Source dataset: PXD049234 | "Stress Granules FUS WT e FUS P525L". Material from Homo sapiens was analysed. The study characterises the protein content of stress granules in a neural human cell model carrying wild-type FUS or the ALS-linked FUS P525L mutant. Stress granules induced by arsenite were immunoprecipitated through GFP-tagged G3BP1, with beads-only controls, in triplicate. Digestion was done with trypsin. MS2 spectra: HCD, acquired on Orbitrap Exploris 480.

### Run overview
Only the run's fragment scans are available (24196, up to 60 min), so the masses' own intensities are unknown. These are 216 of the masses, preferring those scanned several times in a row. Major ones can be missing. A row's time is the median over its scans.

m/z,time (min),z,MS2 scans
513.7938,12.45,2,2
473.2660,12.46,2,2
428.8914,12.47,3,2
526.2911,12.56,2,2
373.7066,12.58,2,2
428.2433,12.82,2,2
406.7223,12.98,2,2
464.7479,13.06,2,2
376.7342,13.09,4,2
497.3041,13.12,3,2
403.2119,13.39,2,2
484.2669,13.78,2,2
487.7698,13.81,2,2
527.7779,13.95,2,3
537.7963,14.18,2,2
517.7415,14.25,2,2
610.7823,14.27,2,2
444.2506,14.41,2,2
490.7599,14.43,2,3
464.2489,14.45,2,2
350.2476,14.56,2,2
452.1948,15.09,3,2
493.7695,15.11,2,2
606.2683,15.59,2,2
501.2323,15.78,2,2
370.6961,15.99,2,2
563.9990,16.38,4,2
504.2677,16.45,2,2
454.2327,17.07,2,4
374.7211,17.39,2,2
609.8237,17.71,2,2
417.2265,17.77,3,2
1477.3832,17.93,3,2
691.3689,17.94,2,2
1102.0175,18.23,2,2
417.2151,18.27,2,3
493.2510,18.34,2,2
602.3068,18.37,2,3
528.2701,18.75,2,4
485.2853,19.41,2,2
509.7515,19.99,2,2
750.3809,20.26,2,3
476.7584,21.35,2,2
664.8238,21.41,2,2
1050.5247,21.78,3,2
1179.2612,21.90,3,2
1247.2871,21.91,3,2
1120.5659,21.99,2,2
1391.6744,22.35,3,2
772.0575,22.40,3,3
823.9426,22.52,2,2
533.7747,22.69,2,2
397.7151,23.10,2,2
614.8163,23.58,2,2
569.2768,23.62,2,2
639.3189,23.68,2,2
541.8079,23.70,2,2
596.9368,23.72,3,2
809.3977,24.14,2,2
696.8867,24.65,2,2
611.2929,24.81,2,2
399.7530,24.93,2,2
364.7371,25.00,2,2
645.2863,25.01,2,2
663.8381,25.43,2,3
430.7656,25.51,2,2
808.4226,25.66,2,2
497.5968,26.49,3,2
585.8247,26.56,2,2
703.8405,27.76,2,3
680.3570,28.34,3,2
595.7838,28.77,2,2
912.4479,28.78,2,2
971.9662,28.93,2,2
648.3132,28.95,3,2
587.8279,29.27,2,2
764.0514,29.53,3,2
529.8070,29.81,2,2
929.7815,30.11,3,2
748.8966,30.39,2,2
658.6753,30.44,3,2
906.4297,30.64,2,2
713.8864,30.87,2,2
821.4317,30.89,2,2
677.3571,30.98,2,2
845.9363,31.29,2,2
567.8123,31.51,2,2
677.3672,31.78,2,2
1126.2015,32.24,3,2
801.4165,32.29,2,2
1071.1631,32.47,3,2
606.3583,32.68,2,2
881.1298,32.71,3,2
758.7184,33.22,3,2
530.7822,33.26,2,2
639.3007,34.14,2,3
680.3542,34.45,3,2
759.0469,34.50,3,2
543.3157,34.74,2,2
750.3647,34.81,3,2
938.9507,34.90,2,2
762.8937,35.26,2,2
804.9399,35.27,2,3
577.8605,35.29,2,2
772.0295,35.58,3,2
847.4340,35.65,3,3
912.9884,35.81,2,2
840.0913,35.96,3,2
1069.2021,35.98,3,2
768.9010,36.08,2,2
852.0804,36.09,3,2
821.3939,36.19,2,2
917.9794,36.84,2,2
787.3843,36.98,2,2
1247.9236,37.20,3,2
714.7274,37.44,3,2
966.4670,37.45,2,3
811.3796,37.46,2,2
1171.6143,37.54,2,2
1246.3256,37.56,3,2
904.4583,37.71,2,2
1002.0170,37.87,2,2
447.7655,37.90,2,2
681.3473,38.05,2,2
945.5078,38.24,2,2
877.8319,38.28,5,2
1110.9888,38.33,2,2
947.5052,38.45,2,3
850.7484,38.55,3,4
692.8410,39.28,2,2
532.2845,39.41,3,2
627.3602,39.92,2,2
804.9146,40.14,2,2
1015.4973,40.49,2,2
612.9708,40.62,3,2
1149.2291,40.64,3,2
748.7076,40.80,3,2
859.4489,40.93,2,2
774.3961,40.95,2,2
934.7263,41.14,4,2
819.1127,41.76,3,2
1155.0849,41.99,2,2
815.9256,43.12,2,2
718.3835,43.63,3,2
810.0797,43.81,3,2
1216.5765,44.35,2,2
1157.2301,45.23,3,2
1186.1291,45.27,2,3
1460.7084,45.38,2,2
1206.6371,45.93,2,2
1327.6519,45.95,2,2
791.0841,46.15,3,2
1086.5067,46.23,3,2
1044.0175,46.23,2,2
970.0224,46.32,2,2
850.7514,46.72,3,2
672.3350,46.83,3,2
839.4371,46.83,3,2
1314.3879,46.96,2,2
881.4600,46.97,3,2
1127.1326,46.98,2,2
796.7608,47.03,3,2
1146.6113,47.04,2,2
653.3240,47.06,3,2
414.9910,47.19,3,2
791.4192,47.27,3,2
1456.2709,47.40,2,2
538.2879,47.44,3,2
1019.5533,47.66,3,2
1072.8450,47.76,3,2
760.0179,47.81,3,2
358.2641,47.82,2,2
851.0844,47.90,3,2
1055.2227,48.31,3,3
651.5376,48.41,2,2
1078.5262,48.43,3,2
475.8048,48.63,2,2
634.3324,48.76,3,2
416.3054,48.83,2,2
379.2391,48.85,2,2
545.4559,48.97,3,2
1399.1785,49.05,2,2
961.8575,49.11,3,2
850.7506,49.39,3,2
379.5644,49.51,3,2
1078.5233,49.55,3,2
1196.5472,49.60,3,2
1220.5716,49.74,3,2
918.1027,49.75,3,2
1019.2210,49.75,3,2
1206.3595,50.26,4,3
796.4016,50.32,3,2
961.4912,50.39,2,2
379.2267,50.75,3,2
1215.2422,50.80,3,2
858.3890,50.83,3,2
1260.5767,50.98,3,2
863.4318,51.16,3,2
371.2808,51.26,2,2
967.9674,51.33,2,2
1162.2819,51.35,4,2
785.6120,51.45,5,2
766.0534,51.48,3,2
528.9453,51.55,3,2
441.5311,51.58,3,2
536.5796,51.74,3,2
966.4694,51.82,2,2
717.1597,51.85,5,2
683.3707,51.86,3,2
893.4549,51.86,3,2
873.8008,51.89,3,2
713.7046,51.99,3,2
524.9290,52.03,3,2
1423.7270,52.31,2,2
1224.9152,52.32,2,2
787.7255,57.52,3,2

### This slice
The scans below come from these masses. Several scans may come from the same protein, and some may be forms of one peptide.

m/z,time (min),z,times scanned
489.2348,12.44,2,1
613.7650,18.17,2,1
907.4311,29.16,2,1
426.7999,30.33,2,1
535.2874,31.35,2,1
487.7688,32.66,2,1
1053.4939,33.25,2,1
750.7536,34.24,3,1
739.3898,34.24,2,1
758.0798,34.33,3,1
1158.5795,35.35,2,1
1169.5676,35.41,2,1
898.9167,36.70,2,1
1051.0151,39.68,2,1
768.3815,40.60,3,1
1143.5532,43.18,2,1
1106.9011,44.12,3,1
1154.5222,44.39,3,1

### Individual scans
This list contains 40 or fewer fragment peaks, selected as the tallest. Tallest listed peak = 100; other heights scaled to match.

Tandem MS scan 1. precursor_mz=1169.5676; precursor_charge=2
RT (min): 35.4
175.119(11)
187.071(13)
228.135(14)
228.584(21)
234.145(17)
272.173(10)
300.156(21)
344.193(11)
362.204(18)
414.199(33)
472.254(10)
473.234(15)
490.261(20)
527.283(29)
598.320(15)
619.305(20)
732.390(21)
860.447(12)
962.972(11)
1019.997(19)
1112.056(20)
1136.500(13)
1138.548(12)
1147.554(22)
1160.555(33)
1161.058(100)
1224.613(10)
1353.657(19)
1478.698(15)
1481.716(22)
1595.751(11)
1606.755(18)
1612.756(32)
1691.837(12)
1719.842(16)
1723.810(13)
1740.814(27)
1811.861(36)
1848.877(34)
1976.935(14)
Candidate: DALNLAQMQEQTLQLEQQSK with a sodium ion in place of a proton (+21.982 Da); the site is not settled, 90%
Source protein: ATPase family AAA domain-containing protein 3A (ATAD3A, Q9NVI7) (or a close relative)
Labelled peaks: b2 (187.071) | int(LN) (228.135) | y2 (234.145) | b3 (300.156) | y3-H2O (344.193) | y3 (362.204) | b4 (414.199) | y4-H2O (472.254) | y4-NH3 (473.234) | y4 (490.261) | b5 (527.283) | b6 (598.320) | y5 (619.305) | y6 (732.390) | y7 (860.447) | y16 2+ (962.972) | y17 2+ (1019.997) | y19 2+ (1112.056) | b10 (1136.500) | precursor-H2O 2+ (1160.555) | precursor-NH3 2+ (1161.058) | y11 (1353.657) | b13 (1478.698) | y12 (1481.716) | y13-NH3 (1595.751) | b14 (1606.755) | y13 (1612.756) | a15 (1691.837) | b15 (1719.842) | y14-NH3 (1723.810) | y14 (1740.814) | y15 (1811.861) | b16 (1848.877) | b17 (1976.935)

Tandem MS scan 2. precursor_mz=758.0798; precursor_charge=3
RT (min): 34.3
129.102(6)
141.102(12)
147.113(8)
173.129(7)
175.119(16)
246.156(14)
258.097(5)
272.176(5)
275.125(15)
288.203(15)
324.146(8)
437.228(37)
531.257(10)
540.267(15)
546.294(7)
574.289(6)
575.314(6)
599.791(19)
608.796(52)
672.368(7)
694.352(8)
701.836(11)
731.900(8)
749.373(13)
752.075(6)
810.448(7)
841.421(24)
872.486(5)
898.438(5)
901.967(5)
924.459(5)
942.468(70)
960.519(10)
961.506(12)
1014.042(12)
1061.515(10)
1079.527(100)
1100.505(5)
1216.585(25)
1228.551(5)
Candidate: LLSRPQDALEGVVLSPSLEAR + a sodium ion in place of a proton (+21.982 Da) (site open), 40%
Source protein: ATPase family AAA domain-containing protein 3A (ATAD3A, Q9NVI7), if the peptide is right
Labelled peaks: y1 (175.119) | y2 (246.156) | y11 2+ (575.314) | y6 (694.352) | y14 2+ (731.900) | precursor-H2O 3+ (752.075) | b7 (810.448) | y17 2+ (901.967) | b19 2+ (1014.042)

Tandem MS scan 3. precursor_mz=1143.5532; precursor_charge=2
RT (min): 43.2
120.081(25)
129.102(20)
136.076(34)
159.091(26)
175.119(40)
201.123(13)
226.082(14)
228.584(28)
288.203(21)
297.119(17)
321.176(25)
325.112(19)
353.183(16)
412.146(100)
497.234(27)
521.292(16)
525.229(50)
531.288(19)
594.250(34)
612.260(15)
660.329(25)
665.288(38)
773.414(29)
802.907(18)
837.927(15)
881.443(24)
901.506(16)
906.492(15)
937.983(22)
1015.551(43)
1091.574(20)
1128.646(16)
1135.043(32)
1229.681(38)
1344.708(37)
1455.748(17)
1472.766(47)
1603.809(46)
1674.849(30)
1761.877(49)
Candidate: (pyro)-QNADISAMQDTINKLENELR, 99%
Source protein: Neurofilament light polypeptide (NEFL, P07196)
Labelled peaks: y1 (175.119) | int(IS) (201.123) | b2 (226.082) | y2 (288.203) | b3 (297.119) | b4 (412.146) | a5 (497.234) | b5 (525.229) | y4 (531.288) | b6-H2O (594.250) | b6 (612.260) | y5 (660.329) | b7-H2O (665.288) | y6 (773.414) | y14 2+ (837.927) | y15 2+ (881.443) | y7 (901.506) | y16 2+ (937.983) | y8 (1015.551) | precursor-NH3 2+ (1135.043) | y10 (1229.681) | y11 (1344.708) | y12-NH3 (1455.748) | y12 (1472.766) | y13 (1603.809) | y14 (1674.849) | y15 (1761.877)

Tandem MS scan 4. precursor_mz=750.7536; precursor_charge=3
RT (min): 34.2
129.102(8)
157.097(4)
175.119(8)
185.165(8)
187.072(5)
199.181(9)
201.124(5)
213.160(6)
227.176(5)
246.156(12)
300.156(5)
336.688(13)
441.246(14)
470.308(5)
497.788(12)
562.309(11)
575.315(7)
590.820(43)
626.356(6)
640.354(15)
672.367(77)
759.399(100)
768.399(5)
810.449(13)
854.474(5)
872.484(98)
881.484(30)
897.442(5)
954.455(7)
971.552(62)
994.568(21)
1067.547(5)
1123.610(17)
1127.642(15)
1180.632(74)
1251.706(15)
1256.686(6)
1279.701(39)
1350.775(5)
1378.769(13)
Candidate: LLSRPQDALEGVVLSPSLEAR, 99%
Source protein: ATPase family AAA domain-containing protein 3A (ATAD3A, Q9NVI7)
Labelled peaks: int(GV-CO) (129.102) | int(GV) (157.097) | y1 (175.119) | int(VL-CO) (185.165) | int(DA) (187.072) | a2 (199.181) | int(LS) (201.124) | int(VL) (213.160) | b2 (227.176) | y2 (246.156) | int(DAL) (300.156) | y6 2+ (336.688) | b8 2+ (441.246) | b4 (470.308) | b9 2+ (497.788) | b10 2+ (562.309) | y5 (575.315) | b11 2+ (590.820) | b12 2+ (640.354) | y6 (672.367) | y7 (759.399) | b7 (810.449) | y8-H2O (854.474) | y8 (872.484) | b8 (881.484) | y9 (971.552) | b9 (994.568) | b10 (1123.610) | y11 (1127.642) | b11 (1180.632) | a12 (1251.706) | y12 (1256.686) | b12 (1279.701) | a13 (1350.775) | b13 (1378.769)

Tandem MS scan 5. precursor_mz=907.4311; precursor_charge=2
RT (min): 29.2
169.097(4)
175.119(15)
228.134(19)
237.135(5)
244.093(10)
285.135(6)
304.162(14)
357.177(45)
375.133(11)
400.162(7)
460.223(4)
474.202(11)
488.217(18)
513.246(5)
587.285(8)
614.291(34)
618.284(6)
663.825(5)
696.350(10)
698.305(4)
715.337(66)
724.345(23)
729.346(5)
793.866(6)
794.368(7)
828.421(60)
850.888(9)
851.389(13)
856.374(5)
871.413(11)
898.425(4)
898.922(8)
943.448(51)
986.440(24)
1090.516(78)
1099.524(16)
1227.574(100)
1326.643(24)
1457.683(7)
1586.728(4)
Candidate: INEMVHFDLPGQEER, 99%
Source protein: ATPase family AAA domain-containing protein 3A (ATAD3A, Q9NVI7)
Labelled peaks: y1 (175.119) | b2 (228.134) | int(VH) (237.135) | int(NE) (244.093) | int(HF) (285.135) | y2 (304.162) | b3 (357.177) | int(NEM) (375.133) | int(HFD) (400.162) | a4 (460.223) | int(NEMV) (474.202) | b4 (488.217) | int(HFDL) (513.246) | b5 (587.285) | y10 2+ (614.291) | y5 (618.284) | y11 2+ (663.825) | a6 (696.350) | y6-NH3 (698.305) | y6 (715.337) | b6 (724.345) | y12 2+ (729.346) | y13 2+ (793.866) | y13 2+ isotope (794.368) | y7 (828.421) | y14 2+ (850.888) | y14 2+ isotope (851.389) | b7 (871.413) | precursor-H2O 2+ (898.425) | precursor-NH3 2+ (898.922) | y8 (943.448) | b8 (986.440) | y9 (1090.516) | b9 (1099.524) | y10 (1227.574) | y11 (1326.643) | y12 (1457.683) | y13 (1586.728)

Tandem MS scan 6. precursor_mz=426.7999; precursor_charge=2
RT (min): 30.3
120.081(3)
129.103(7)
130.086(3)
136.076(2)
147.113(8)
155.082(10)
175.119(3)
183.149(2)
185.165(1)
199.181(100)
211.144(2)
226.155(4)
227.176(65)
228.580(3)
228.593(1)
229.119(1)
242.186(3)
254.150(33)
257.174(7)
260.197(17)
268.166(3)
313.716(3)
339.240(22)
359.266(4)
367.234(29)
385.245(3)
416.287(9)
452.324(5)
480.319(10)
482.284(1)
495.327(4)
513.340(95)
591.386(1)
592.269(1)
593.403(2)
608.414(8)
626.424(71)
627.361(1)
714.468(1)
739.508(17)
Candidate: LLLPGVIK, 99%
Source protein: DNA ligase 3 (LIG3, P49916)
Labelled peaks: y1-H2O (129.103) | y1-NH3 (130.086) | y1 (147.113) | int(PG) (155.082) | int(LP-CO) (183.149) | a2 (199.181) | int(LP) (211.144) | b2 (227.176) | y2-H2O (242.186) | int(PGV) (254.150) | y5 2+ (257.174) | y2 (260.197) | int(LPG) (268.166) | y6 2+ (313.716) | y3 (359.266) | int(LPGV) (367.234) | y4 (416.287) | y5 (513.340) | b6 (593.403) | y6 (626.424) | y7 (739.508)

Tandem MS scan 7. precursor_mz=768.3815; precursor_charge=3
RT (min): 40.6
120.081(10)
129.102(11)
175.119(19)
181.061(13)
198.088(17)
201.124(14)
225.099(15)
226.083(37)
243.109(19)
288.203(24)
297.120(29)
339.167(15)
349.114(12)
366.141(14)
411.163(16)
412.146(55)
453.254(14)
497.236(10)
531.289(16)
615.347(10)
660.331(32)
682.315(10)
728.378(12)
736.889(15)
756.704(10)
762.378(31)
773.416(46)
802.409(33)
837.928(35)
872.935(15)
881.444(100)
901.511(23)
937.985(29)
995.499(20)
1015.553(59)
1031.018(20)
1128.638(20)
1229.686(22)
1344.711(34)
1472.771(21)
Relative to scan 3, the neutral mass is about 17.03 Da heavier. Shared peaks include scan 3's y7, y8, y10, y11, y12, y14 2+, y15 2+ and y16 2+. Shifted by that mass: scan 3's b2 to 243.109.
Candidate: QNADISAMQDTINKLENELR, 99%
Source protein: Neurofilament light polypeptide (NEFL, P07196)
Labelled peaks: y1 (175.119) | int(IS) (201.124) | b2-H2O (225.099) | b2-NH3 (226.083) | b2 (243.109) | y2 (288.203) | b3-NH3 (297.120) | b4-H2O (411.163) | b4-NH3 (412.146) | y4 (531.289) | y10 2+ (615.347) | y5 (660.331) | b7-H2O (682.315) | y12-NH3 2+ (728.378) | y12 2+ (736.889) | precursor-H2O 3+ (762.378) | y6 (773.416) | y13 2+ (802.409) | y14 2+ (837.928) | y15-NH3 2+ (872.935) | y15 2+ (881.444) | y7 (901.511) | y16 2+ (937.985) | y17 2+ (995.499) | y8 (1015.553) | y18 2+ (1031.018) | y9 (1128.638) | y10 (1229.686) | y11 (1344.711) | y12 (1472.771)

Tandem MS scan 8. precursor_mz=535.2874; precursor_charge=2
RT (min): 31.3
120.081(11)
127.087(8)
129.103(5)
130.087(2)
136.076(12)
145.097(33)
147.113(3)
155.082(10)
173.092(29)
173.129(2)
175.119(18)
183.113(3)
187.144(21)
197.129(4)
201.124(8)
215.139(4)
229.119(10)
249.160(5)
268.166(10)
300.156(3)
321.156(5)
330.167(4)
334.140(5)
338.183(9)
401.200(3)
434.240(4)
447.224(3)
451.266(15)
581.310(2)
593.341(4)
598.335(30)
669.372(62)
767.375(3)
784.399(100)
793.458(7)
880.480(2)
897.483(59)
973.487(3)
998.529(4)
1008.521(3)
Candidate: ATLN(deam)AFLYR, 99%
Source protein: ATPase family AAA domain-containing protein 3A (ATAD3A, Q9NVI7) (or a close relative)
Labelled peaks: immonium F (120.081) | immonium Y (136.076) | a2 (145.097) | b2-H2O (155.082) | b2 (173.092) | y1 (175.119) | int(TL-CO) (187.144) | int(TL-H2O) (197.129) | int(LN(deam)-CO) (201.124) | int(TL) (215.139) | int(LN(deam)) (229.119) | b3-H2O (268.166) | int(LN(deam)A) (300.156) | y2-NH3 (321.156) | int(TLN(deam)) (330.167) | int(N(deam)AF) (334.140) | y2 (338.183) | b4 (401.200) | y3-NH3 (434.240) | int(LN(deam)AF) (447.224) | y3 (451.266) | y4-NH3 (581.310) | y4 (598.335) | y5 (669.372) | y6-NH3 (767.375) | y6 (784.399) | y7 (897.483) | y8 (998.529)

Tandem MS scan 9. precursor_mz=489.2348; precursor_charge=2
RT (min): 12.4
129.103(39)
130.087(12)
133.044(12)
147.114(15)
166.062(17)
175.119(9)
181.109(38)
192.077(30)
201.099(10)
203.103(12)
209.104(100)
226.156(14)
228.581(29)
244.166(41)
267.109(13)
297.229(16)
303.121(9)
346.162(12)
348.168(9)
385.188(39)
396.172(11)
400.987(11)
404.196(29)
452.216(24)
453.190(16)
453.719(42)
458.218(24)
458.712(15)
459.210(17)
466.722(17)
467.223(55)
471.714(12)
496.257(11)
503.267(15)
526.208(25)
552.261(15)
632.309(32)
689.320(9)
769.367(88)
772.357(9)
Candidate: AHHEVC(cam)PK, 99%
Source protein: TNF receptor-associated factor 2 (TRAF2, Q12933)
Labelled peaks: y1-H2O (129.103) | y1-NH3 (130.087) | immonium C(cam) (133.044) | y1 (147.114) | a2 (181.109) | b2 (209.104) | y2-H2O (226.156) | y2 (244.166) | int(HE) (267.109) | b3 (346.162) | y6 2+ (385.188) | y3 (404.196) | y7 2+ (453.719) | y4 (503.267) | int(HEVC(cam)) (526.208) | y5 (632.309) | y6 (769.367)

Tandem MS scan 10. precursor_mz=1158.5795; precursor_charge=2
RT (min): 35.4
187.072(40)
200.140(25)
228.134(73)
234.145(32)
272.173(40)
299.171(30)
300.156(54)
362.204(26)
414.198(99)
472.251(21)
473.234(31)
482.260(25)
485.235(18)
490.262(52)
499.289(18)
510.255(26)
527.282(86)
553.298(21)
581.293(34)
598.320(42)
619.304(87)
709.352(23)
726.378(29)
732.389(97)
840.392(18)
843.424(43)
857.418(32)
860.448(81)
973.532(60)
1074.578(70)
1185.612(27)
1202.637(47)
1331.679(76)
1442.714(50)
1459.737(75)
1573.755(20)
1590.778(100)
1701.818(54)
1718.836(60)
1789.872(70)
Relative to scan 1, this peptide measures about 21.98 Da lighter. The peaks in common include scan 1's b5, b6, y2, y3, y4, y5, y6 and y7. Shifted by that mass: scan 1's y11 to 1331.679, y12 to 1459.737, y13 to 1590.778, y14 to 1718.836, y15 to 1789.872.
Candidate: DALNLAQMQEQTLQLEQQSK, 99%
Source protein: ATPase family AAA domain-containing protein 3A (ATAD3A, Q9NVI7) (or a close relative)
Labelled peaks: b2 (187.072) | int(LN-CO) (200.140) | int(LN) (228.134) | y2 (234.145) | int(ALN) (299.171) | b3 (300.156) | y3 (362.204) | b4 (414.198) | y4-H2O (472.251) | y4-NH3 (473.234) | y4 (490.262) | a5 (499.289) | b5-NH3 (510.255) | b5 (527.282) | b6-NH3 (581.293) | b6 (598.320) | y5 (619.304) | b7-NH3 (709.352) | b7 (726.378) | y6 (732.389) | b8-NH3 (840.392) | y7-NH3 (843.424) | b8 (857.418) | y7 (860.448) | y8 (973.532) | y9 (1074.578) | y10-NH3 (1185.612) | y10 (1202.637) | y11 (1331.679) | y12-NH3 (1442.714) | y12 (1459.737) | y13-NH3 (1573.755) | y13 (1590.778) | y14-NH3 (1701.818) | y14 (1718.836) | y15 (1789.872)

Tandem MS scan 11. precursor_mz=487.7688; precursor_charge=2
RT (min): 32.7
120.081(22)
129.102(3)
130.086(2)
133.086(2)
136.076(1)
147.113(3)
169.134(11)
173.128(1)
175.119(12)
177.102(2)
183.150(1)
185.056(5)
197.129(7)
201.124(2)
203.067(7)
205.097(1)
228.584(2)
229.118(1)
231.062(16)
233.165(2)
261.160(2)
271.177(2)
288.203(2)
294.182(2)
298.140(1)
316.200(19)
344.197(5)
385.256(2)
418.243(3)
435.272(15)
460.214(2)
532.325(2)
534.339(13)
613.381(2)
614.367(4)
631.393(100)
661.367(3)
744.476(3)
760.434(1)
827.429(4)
Candidate: DDIPVFLR, 99%
Source protein: Ataxin-10 (ATXN10, Q9UBB4)
Labelled peaks: immonium F (120.081) | int(PV-CO) (169.134) | y1 (175.119) | int(PV) (197.129) | int(DI-CO) (201.124) | a2 (203.067) | int(DI) (229.118) | b2 (231.062) | int(FL-CO) (233.165) | int(FL) (261.160) | y2-NH3 (271.177) | y2 (288.203) | y5 2+ (316.200) | int(PVF) (344.197) | y3-NH3 (418.243) | y3 (435.272) | y4 (534.339) | y5-NH3 (614.367) | y5 (631.393) | y6 (744.476)

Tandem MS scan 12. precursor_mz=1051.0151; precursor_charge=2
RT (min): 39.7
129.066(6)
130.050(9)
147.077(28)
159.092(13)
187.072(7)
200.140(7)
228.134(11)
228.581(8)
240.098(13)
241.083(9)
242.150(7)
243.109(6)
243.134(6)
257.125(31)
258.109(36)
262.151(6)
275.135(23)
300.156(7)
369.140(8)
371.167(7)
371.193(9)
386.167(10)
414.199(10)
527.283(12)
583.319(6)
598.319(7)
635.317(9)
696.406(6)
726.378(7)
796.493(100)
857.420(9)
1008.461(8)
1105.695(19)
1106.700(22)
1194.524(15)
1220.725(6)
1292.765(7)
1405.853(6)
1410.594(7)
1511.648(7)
Compared with scan 10, the neutral mass is about 215.13 Da lighter. Recurring here: that scan's b2, b3, b4, b5, b6, b7 and b8. Shifted by that mass: that scan's y3 to 147.077 (y1 here), y4 to 275.135 (y2 here).
Candidate: DALNLAQMQEQTLQLEQQ, 99%
Source protein: ATPase family AAA domain-containing protein 3A (ATAD3A, Q9NVI7) (or a close relative)
Labelled peaks: y1-H2O (129.066) | y1-NH3 (130.050) | y1 (147.077) | b2 (187.072) | y2-H2O (257.125) | y2-NH3 (258.109) | y2 (275.135) | b3 (300.156) | int(QLE) (371.193) | y3-H2O (386.167) | b4 (414.199) | b5 (527.283) | b6 (598.319) | b7 (726.378) | b8 (857.420)

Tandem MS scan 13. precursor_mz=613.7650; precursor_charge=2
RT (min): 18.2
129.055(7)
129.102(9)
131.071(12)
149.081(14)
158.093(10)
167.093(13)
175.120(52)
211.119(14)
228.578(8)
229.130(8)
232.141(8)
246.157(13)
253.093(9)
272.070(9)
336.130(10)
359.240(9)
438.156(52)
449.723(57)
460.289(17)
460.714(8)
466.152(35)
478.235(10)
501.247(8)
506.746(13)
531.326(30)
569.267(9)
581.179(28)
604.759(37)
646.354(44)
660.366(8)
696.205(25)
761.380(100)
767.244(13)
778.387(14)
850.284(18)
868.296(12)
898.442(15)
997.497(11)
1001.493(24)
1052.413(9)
Candidate: C(pyrocam)AGGHDDATLAR, 75%
Source protein: DNA ligase 3 (LIG3, P49916), if the peptide is right
Labelled peaks: y1-NH3 (158.093) | y1 (175.120) | y2-NH3 (229.130) | y2 (246.157) | int(HD) (253.093) | b3 (272.070) | y3 (359.240) | a5 (438.156) | y8 2+ (449.723) | y4 (460.289) | b5 (466.152) | y9 2+ (478.235) | y10 2+ (506.746) | y5 (531.326) | b6 (581.179) | precursor-H2O 2+ (604.759) | y6 (646.354) | b7 (696.205) | y7 (761.380) | b8 (767.244) | b9-H2O (850.284) | b9 (868.296) | y8 (898.442) | b11 (1052.413)

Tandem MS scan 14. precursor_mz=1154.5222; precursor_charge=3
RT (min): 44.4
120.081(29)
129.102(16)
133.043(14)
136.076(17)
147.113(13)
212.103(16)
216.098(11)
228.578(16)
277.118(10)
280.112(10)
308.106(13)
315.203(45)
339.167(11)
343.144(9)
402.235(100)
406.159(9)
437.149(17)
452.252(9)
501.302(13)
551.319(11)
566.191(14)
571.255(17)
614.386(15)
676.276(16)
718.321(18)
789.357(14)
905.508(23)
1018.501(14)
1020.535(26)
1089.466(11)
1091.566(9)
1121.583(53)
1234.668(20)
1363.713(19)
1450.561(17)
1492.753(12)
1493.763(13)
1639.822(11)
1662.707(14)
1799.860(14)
Candidate: IDPNMFADGQMDDLVC(cam)FEELTDYQLVSPAK, 99%
Source protein: ATP-dependent RNA helicase DDX24 (DDX24, Q9GZR7)
Labelled peaks: immonium F (120.081) | y1-H2O (129.102) | immonium C(cam) (133.043) | immonium Y (136.076) | y1 (147.113) | int(PN) (212.103) | int(FE) (277.118) | int(C(cam)F-CO) (280.112) | int(C(cam)F) (308.106) | y3 (315.203) | int(PNM) (343.144) | y4 (402.235) | int(FEE) (406.159) | int(C(cam)FE) (437.149) | y5 (501.302) | int(C(cam)FEE) (566.191) | b5 (571.255) | y6 (614.386) | int(PNMFAD) (676.276) | b6 (718.321) | b7 (789.357) | y8 (905.508) | y9 (1020.535) | b10 (1089.466) | y10 (1121.583) | y11 (1234.668) | y12 (1363.713) | b13 (1450.561) | y13 (1492.753) | y13 isotope (1493.763) | y14 (1639.822) | b15 (1662.707) | y15 (1799.860)

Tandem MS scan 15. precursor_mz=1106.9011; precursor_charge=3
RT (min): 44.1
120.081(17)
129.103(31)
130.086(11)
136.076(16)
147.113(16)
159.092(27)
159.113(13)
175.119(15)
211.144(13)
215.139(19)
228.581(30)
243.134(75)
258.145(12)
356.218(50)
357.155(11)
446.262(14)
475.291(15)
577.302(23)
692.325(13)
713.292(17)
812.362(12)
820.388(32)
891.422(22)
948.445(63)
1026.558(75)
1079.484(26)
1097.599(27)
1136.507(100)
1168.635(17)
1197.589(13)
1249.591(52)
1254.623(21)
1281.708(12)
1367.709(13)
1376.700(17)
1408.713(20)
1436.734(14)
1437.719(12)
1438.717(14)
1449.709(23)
Candidate: LELFPVELEKDSEGLGISIIGMGAGADMGLEK, 90%
Source protein: Neurabin-2 (PPP1R9B, Q96SB3)
Labelled peaks: immonium F (120.081) | y1-H2O (129.103) | y1-NH3 (130.086) | y1 (147.113) | a2 (215.139) | b2 (243.134) | y2-H2O (258.145) | b3 (356.218) | y4 (446.262) | y5 (577.302) | y6 (692.325) | y8 (820.388) | y9 (891.422) | y10 (948.445) | b19-H2O 2+ (1026.558) | y11 (1079.484) | y12 (1136.507) | y13 (1249.591) | y28 2+ (1408.713) | y15 (1449.709)

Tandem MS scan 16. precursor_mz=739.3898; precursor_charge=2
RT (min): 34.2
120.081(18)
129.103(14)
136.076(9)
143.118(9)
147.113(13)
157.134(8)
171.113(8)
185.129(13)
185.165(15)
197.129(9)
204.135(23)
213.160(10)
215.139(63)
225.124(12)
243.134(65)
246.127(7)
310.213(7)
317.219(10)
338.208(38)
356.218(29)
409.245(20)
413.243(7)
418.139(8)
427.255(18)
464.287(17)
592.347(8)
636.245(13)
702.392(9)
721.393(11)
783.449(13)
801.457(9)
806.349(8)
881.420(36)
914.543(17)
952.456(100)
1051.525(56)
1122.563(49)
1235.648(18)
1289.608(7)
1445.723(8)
Candidate: ELLAVAC(cam)EQFLGK, 99%
Source protein: Flotillin-2 (FLOT2, Q14254)
Labelled peaks: immonium F (120.081) | y1-H2O (129.103) | int(AV-CO) (143.118) | y1 (147.113) | int(LA-CO) (157.134) | int(AV) (171.113) | int(LA) (185.129) | y2 (204.135) | a2 (215.139) | b2-H2O (225.124) | b2 (243.134) | y3 (317.219) | b3-H2O (338.208) | b3 (356.218) | b4-H2O (409.245) | int(C(cam)EQ) (418.139) | b4 (427.255) | y4 (464.287) | y5 (592.347) | y6 (721.393) | y7 (881.420) | y8 (952.456) | y9 (1051.525) | y10 (1122.563) | y11 (1235.648)

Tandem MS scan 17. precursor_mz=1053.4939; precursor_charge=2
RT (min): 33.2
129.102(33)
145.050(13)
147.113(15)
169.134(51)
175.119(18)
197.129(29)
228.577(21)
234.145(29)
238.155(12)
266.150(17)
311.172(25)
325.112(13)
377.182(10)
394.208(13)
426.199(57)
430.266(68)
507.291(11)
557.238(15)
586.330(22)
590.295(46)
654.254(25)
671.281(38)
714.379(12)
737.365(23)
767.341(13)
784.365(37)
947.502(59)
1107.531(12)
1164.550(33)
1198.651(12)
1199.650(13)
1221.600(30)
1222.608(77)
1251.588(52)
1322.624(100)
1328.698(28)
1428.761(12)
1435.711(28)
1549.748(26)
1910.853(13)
Candidate: PVNDMNIASGC(cam)PLFC(cam)PVSK, 99%
Source protein: TNF receptor-associated factor 2 (TRAF2, Q12933)
Labelled peaks: y1-H2O (129.102) | y1 (147.113) | a2 (169.134) | b2 (197.129) | y2 (234.145) | b3 (311.172) | b4 (426.199) | y4 (430.266) | b5 (557.238) | y5 (590.295) | b6-NH3 (654.254) | b6 (671.281) | y6 (737.365) | b7-NH3 (767.341) | b7 (784.365) | y8 (947.502) | y9 (1107.531) | y10 (1164.550) | y11 (1251.588) | y12 (1322.624) | y13 (1435.711) | y14 (1549.748)

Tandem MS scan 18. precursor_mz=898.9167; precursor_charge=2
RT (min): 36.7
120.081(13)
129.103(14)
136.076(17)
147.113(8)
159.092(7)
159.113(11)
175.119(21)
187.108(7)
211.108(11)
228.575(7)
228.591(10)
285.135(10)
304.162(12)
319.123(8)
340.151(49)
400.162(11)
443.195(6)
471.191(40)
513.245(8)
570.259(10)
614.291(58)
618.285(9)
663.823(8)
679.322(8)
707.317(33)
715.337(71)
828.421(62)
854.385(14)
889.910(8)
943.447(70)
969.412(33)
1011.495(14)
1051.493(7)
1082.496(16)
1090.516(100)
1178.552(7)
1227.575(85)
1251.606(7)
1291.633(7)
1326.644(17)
Compared with scan 5, the neutral mass is about 17.03 Da lighter. The peaks in common include that scan's y6, y7, y8, y9, y10, y10 2+, y11 and y11 2+. Moved by the same mass: scan 5's b2 to 211.108, b3 to 340.151, b4 to 471.191, b5 to 570.259, b6 to 707.317.
Candidate: IN(-nh3)EMVHFDLPGQEER, 75%
Source protein: ATPase family AAA domain-containing protein 3A (ATAD3A, Q9NVI7), if the peptide is right
Labelled peaks: immonium F (120.081) | y1 (175.119) | b2 (211.108) | int(HF) (285.135) | y2 (304.162) | b3 (340.151) | int(HFD) (400.162) | a4 (443.195) | b4 (471.191) | int(HFDL) (513.245) | b5 (570.259) | y10 2+ (614.291) | y5 (618.285) | y11 2+ (663.823) | a6 (679.322) | b6 (707.317) | y6 (715.337) | y7 (828.421) | b7 (854.385) | precursor-H2O 2+ (889.910) | y8 (943.447) | b8 (969.412) | b9 (1082.496) | y9 (1090.516) | y10 (1227.575) | y11 (1326.644)

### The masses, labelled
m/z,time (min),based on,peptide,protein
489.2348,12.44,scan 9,AHHEVC(cam)PK,TRAF2
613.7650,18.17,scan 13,C(pyrocam)AGGHDDATLAR (uncertain),"LIG3, if the peptide is right"
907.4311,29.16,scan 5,INEMVHFDLPGQEER,ATAD3A
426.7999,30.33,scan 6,LLLPGVIK,LIG3
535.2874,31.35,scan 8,ATLN(deam)AFLYR,ATAD3A (or a close relative)
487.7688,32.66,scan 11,DDIPVFLR,ATXN10
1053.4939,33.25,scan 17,PVNDMNIASGC(cam)PLFC(cam)PVSK,TRAF2
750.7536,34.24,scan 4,LLSRPQDALEGVVLSPSLEAR,ATAD3A
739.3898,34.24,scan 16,ELLAVAC(cam)EQFLGK,FLOT2
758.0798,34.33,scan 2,"LLSRPQDALEGVVLSPSLEAR, carrying a sodium ion in place of a proton (+21.982 Da) at an undetermined site (only a guess)","ATAD3A, if the peptide is right"
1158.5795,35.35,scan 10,DALNLAQMQEQTLQLEQQSK,ATAD3A (or a close relative)
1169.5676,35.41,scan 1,"DALNLAQMQEQTLQLEQQSK and a sodium ion in place of a proton (+21.982 Da), position not fixed by the fragments",ATAD3A (or a close relative)
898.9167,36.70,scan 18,IN(-nh3)EMVHFDLPGQEER (uncertain),"ATAD3A, if the peptide is right"
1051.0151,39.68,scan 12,DALNLAQMQEQTLQLEQQ,ATAD3A (or a close relative)
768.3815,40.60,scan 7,QNADISAMQDTINKLENELR,NEFL
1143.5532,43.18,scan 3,(pyro)-QNADISAMQDTINKLENELR,NEFL
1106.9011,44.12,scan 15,LELFPVELEKDSEGLGISIIGMGAGADMGLEK,PPP1R9B
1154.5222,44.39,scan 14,IDPNMFADGQMDDLVC(cam)FEELTDYQLVSPAK,DDX24

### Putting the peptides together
- Scans 1, 4, 5, 8, 10 and 12: 5 peptides of ATPase family AAA domain-containing protein 3A (ATAD3A, Q9NVI7). These scans cover residues 73-92, 307-327, 431-439 and 467-481 of its 586 residues. 3 of the peptides could also come from a close relative. Scans 2 and 18 may belong here too.
- Scans 9 and 17: 2 peptides of TNF receptor-associated factor 2 (TRAF2, Q12933). These scans cover residues 177-184 and 459-477 of its 501 residues.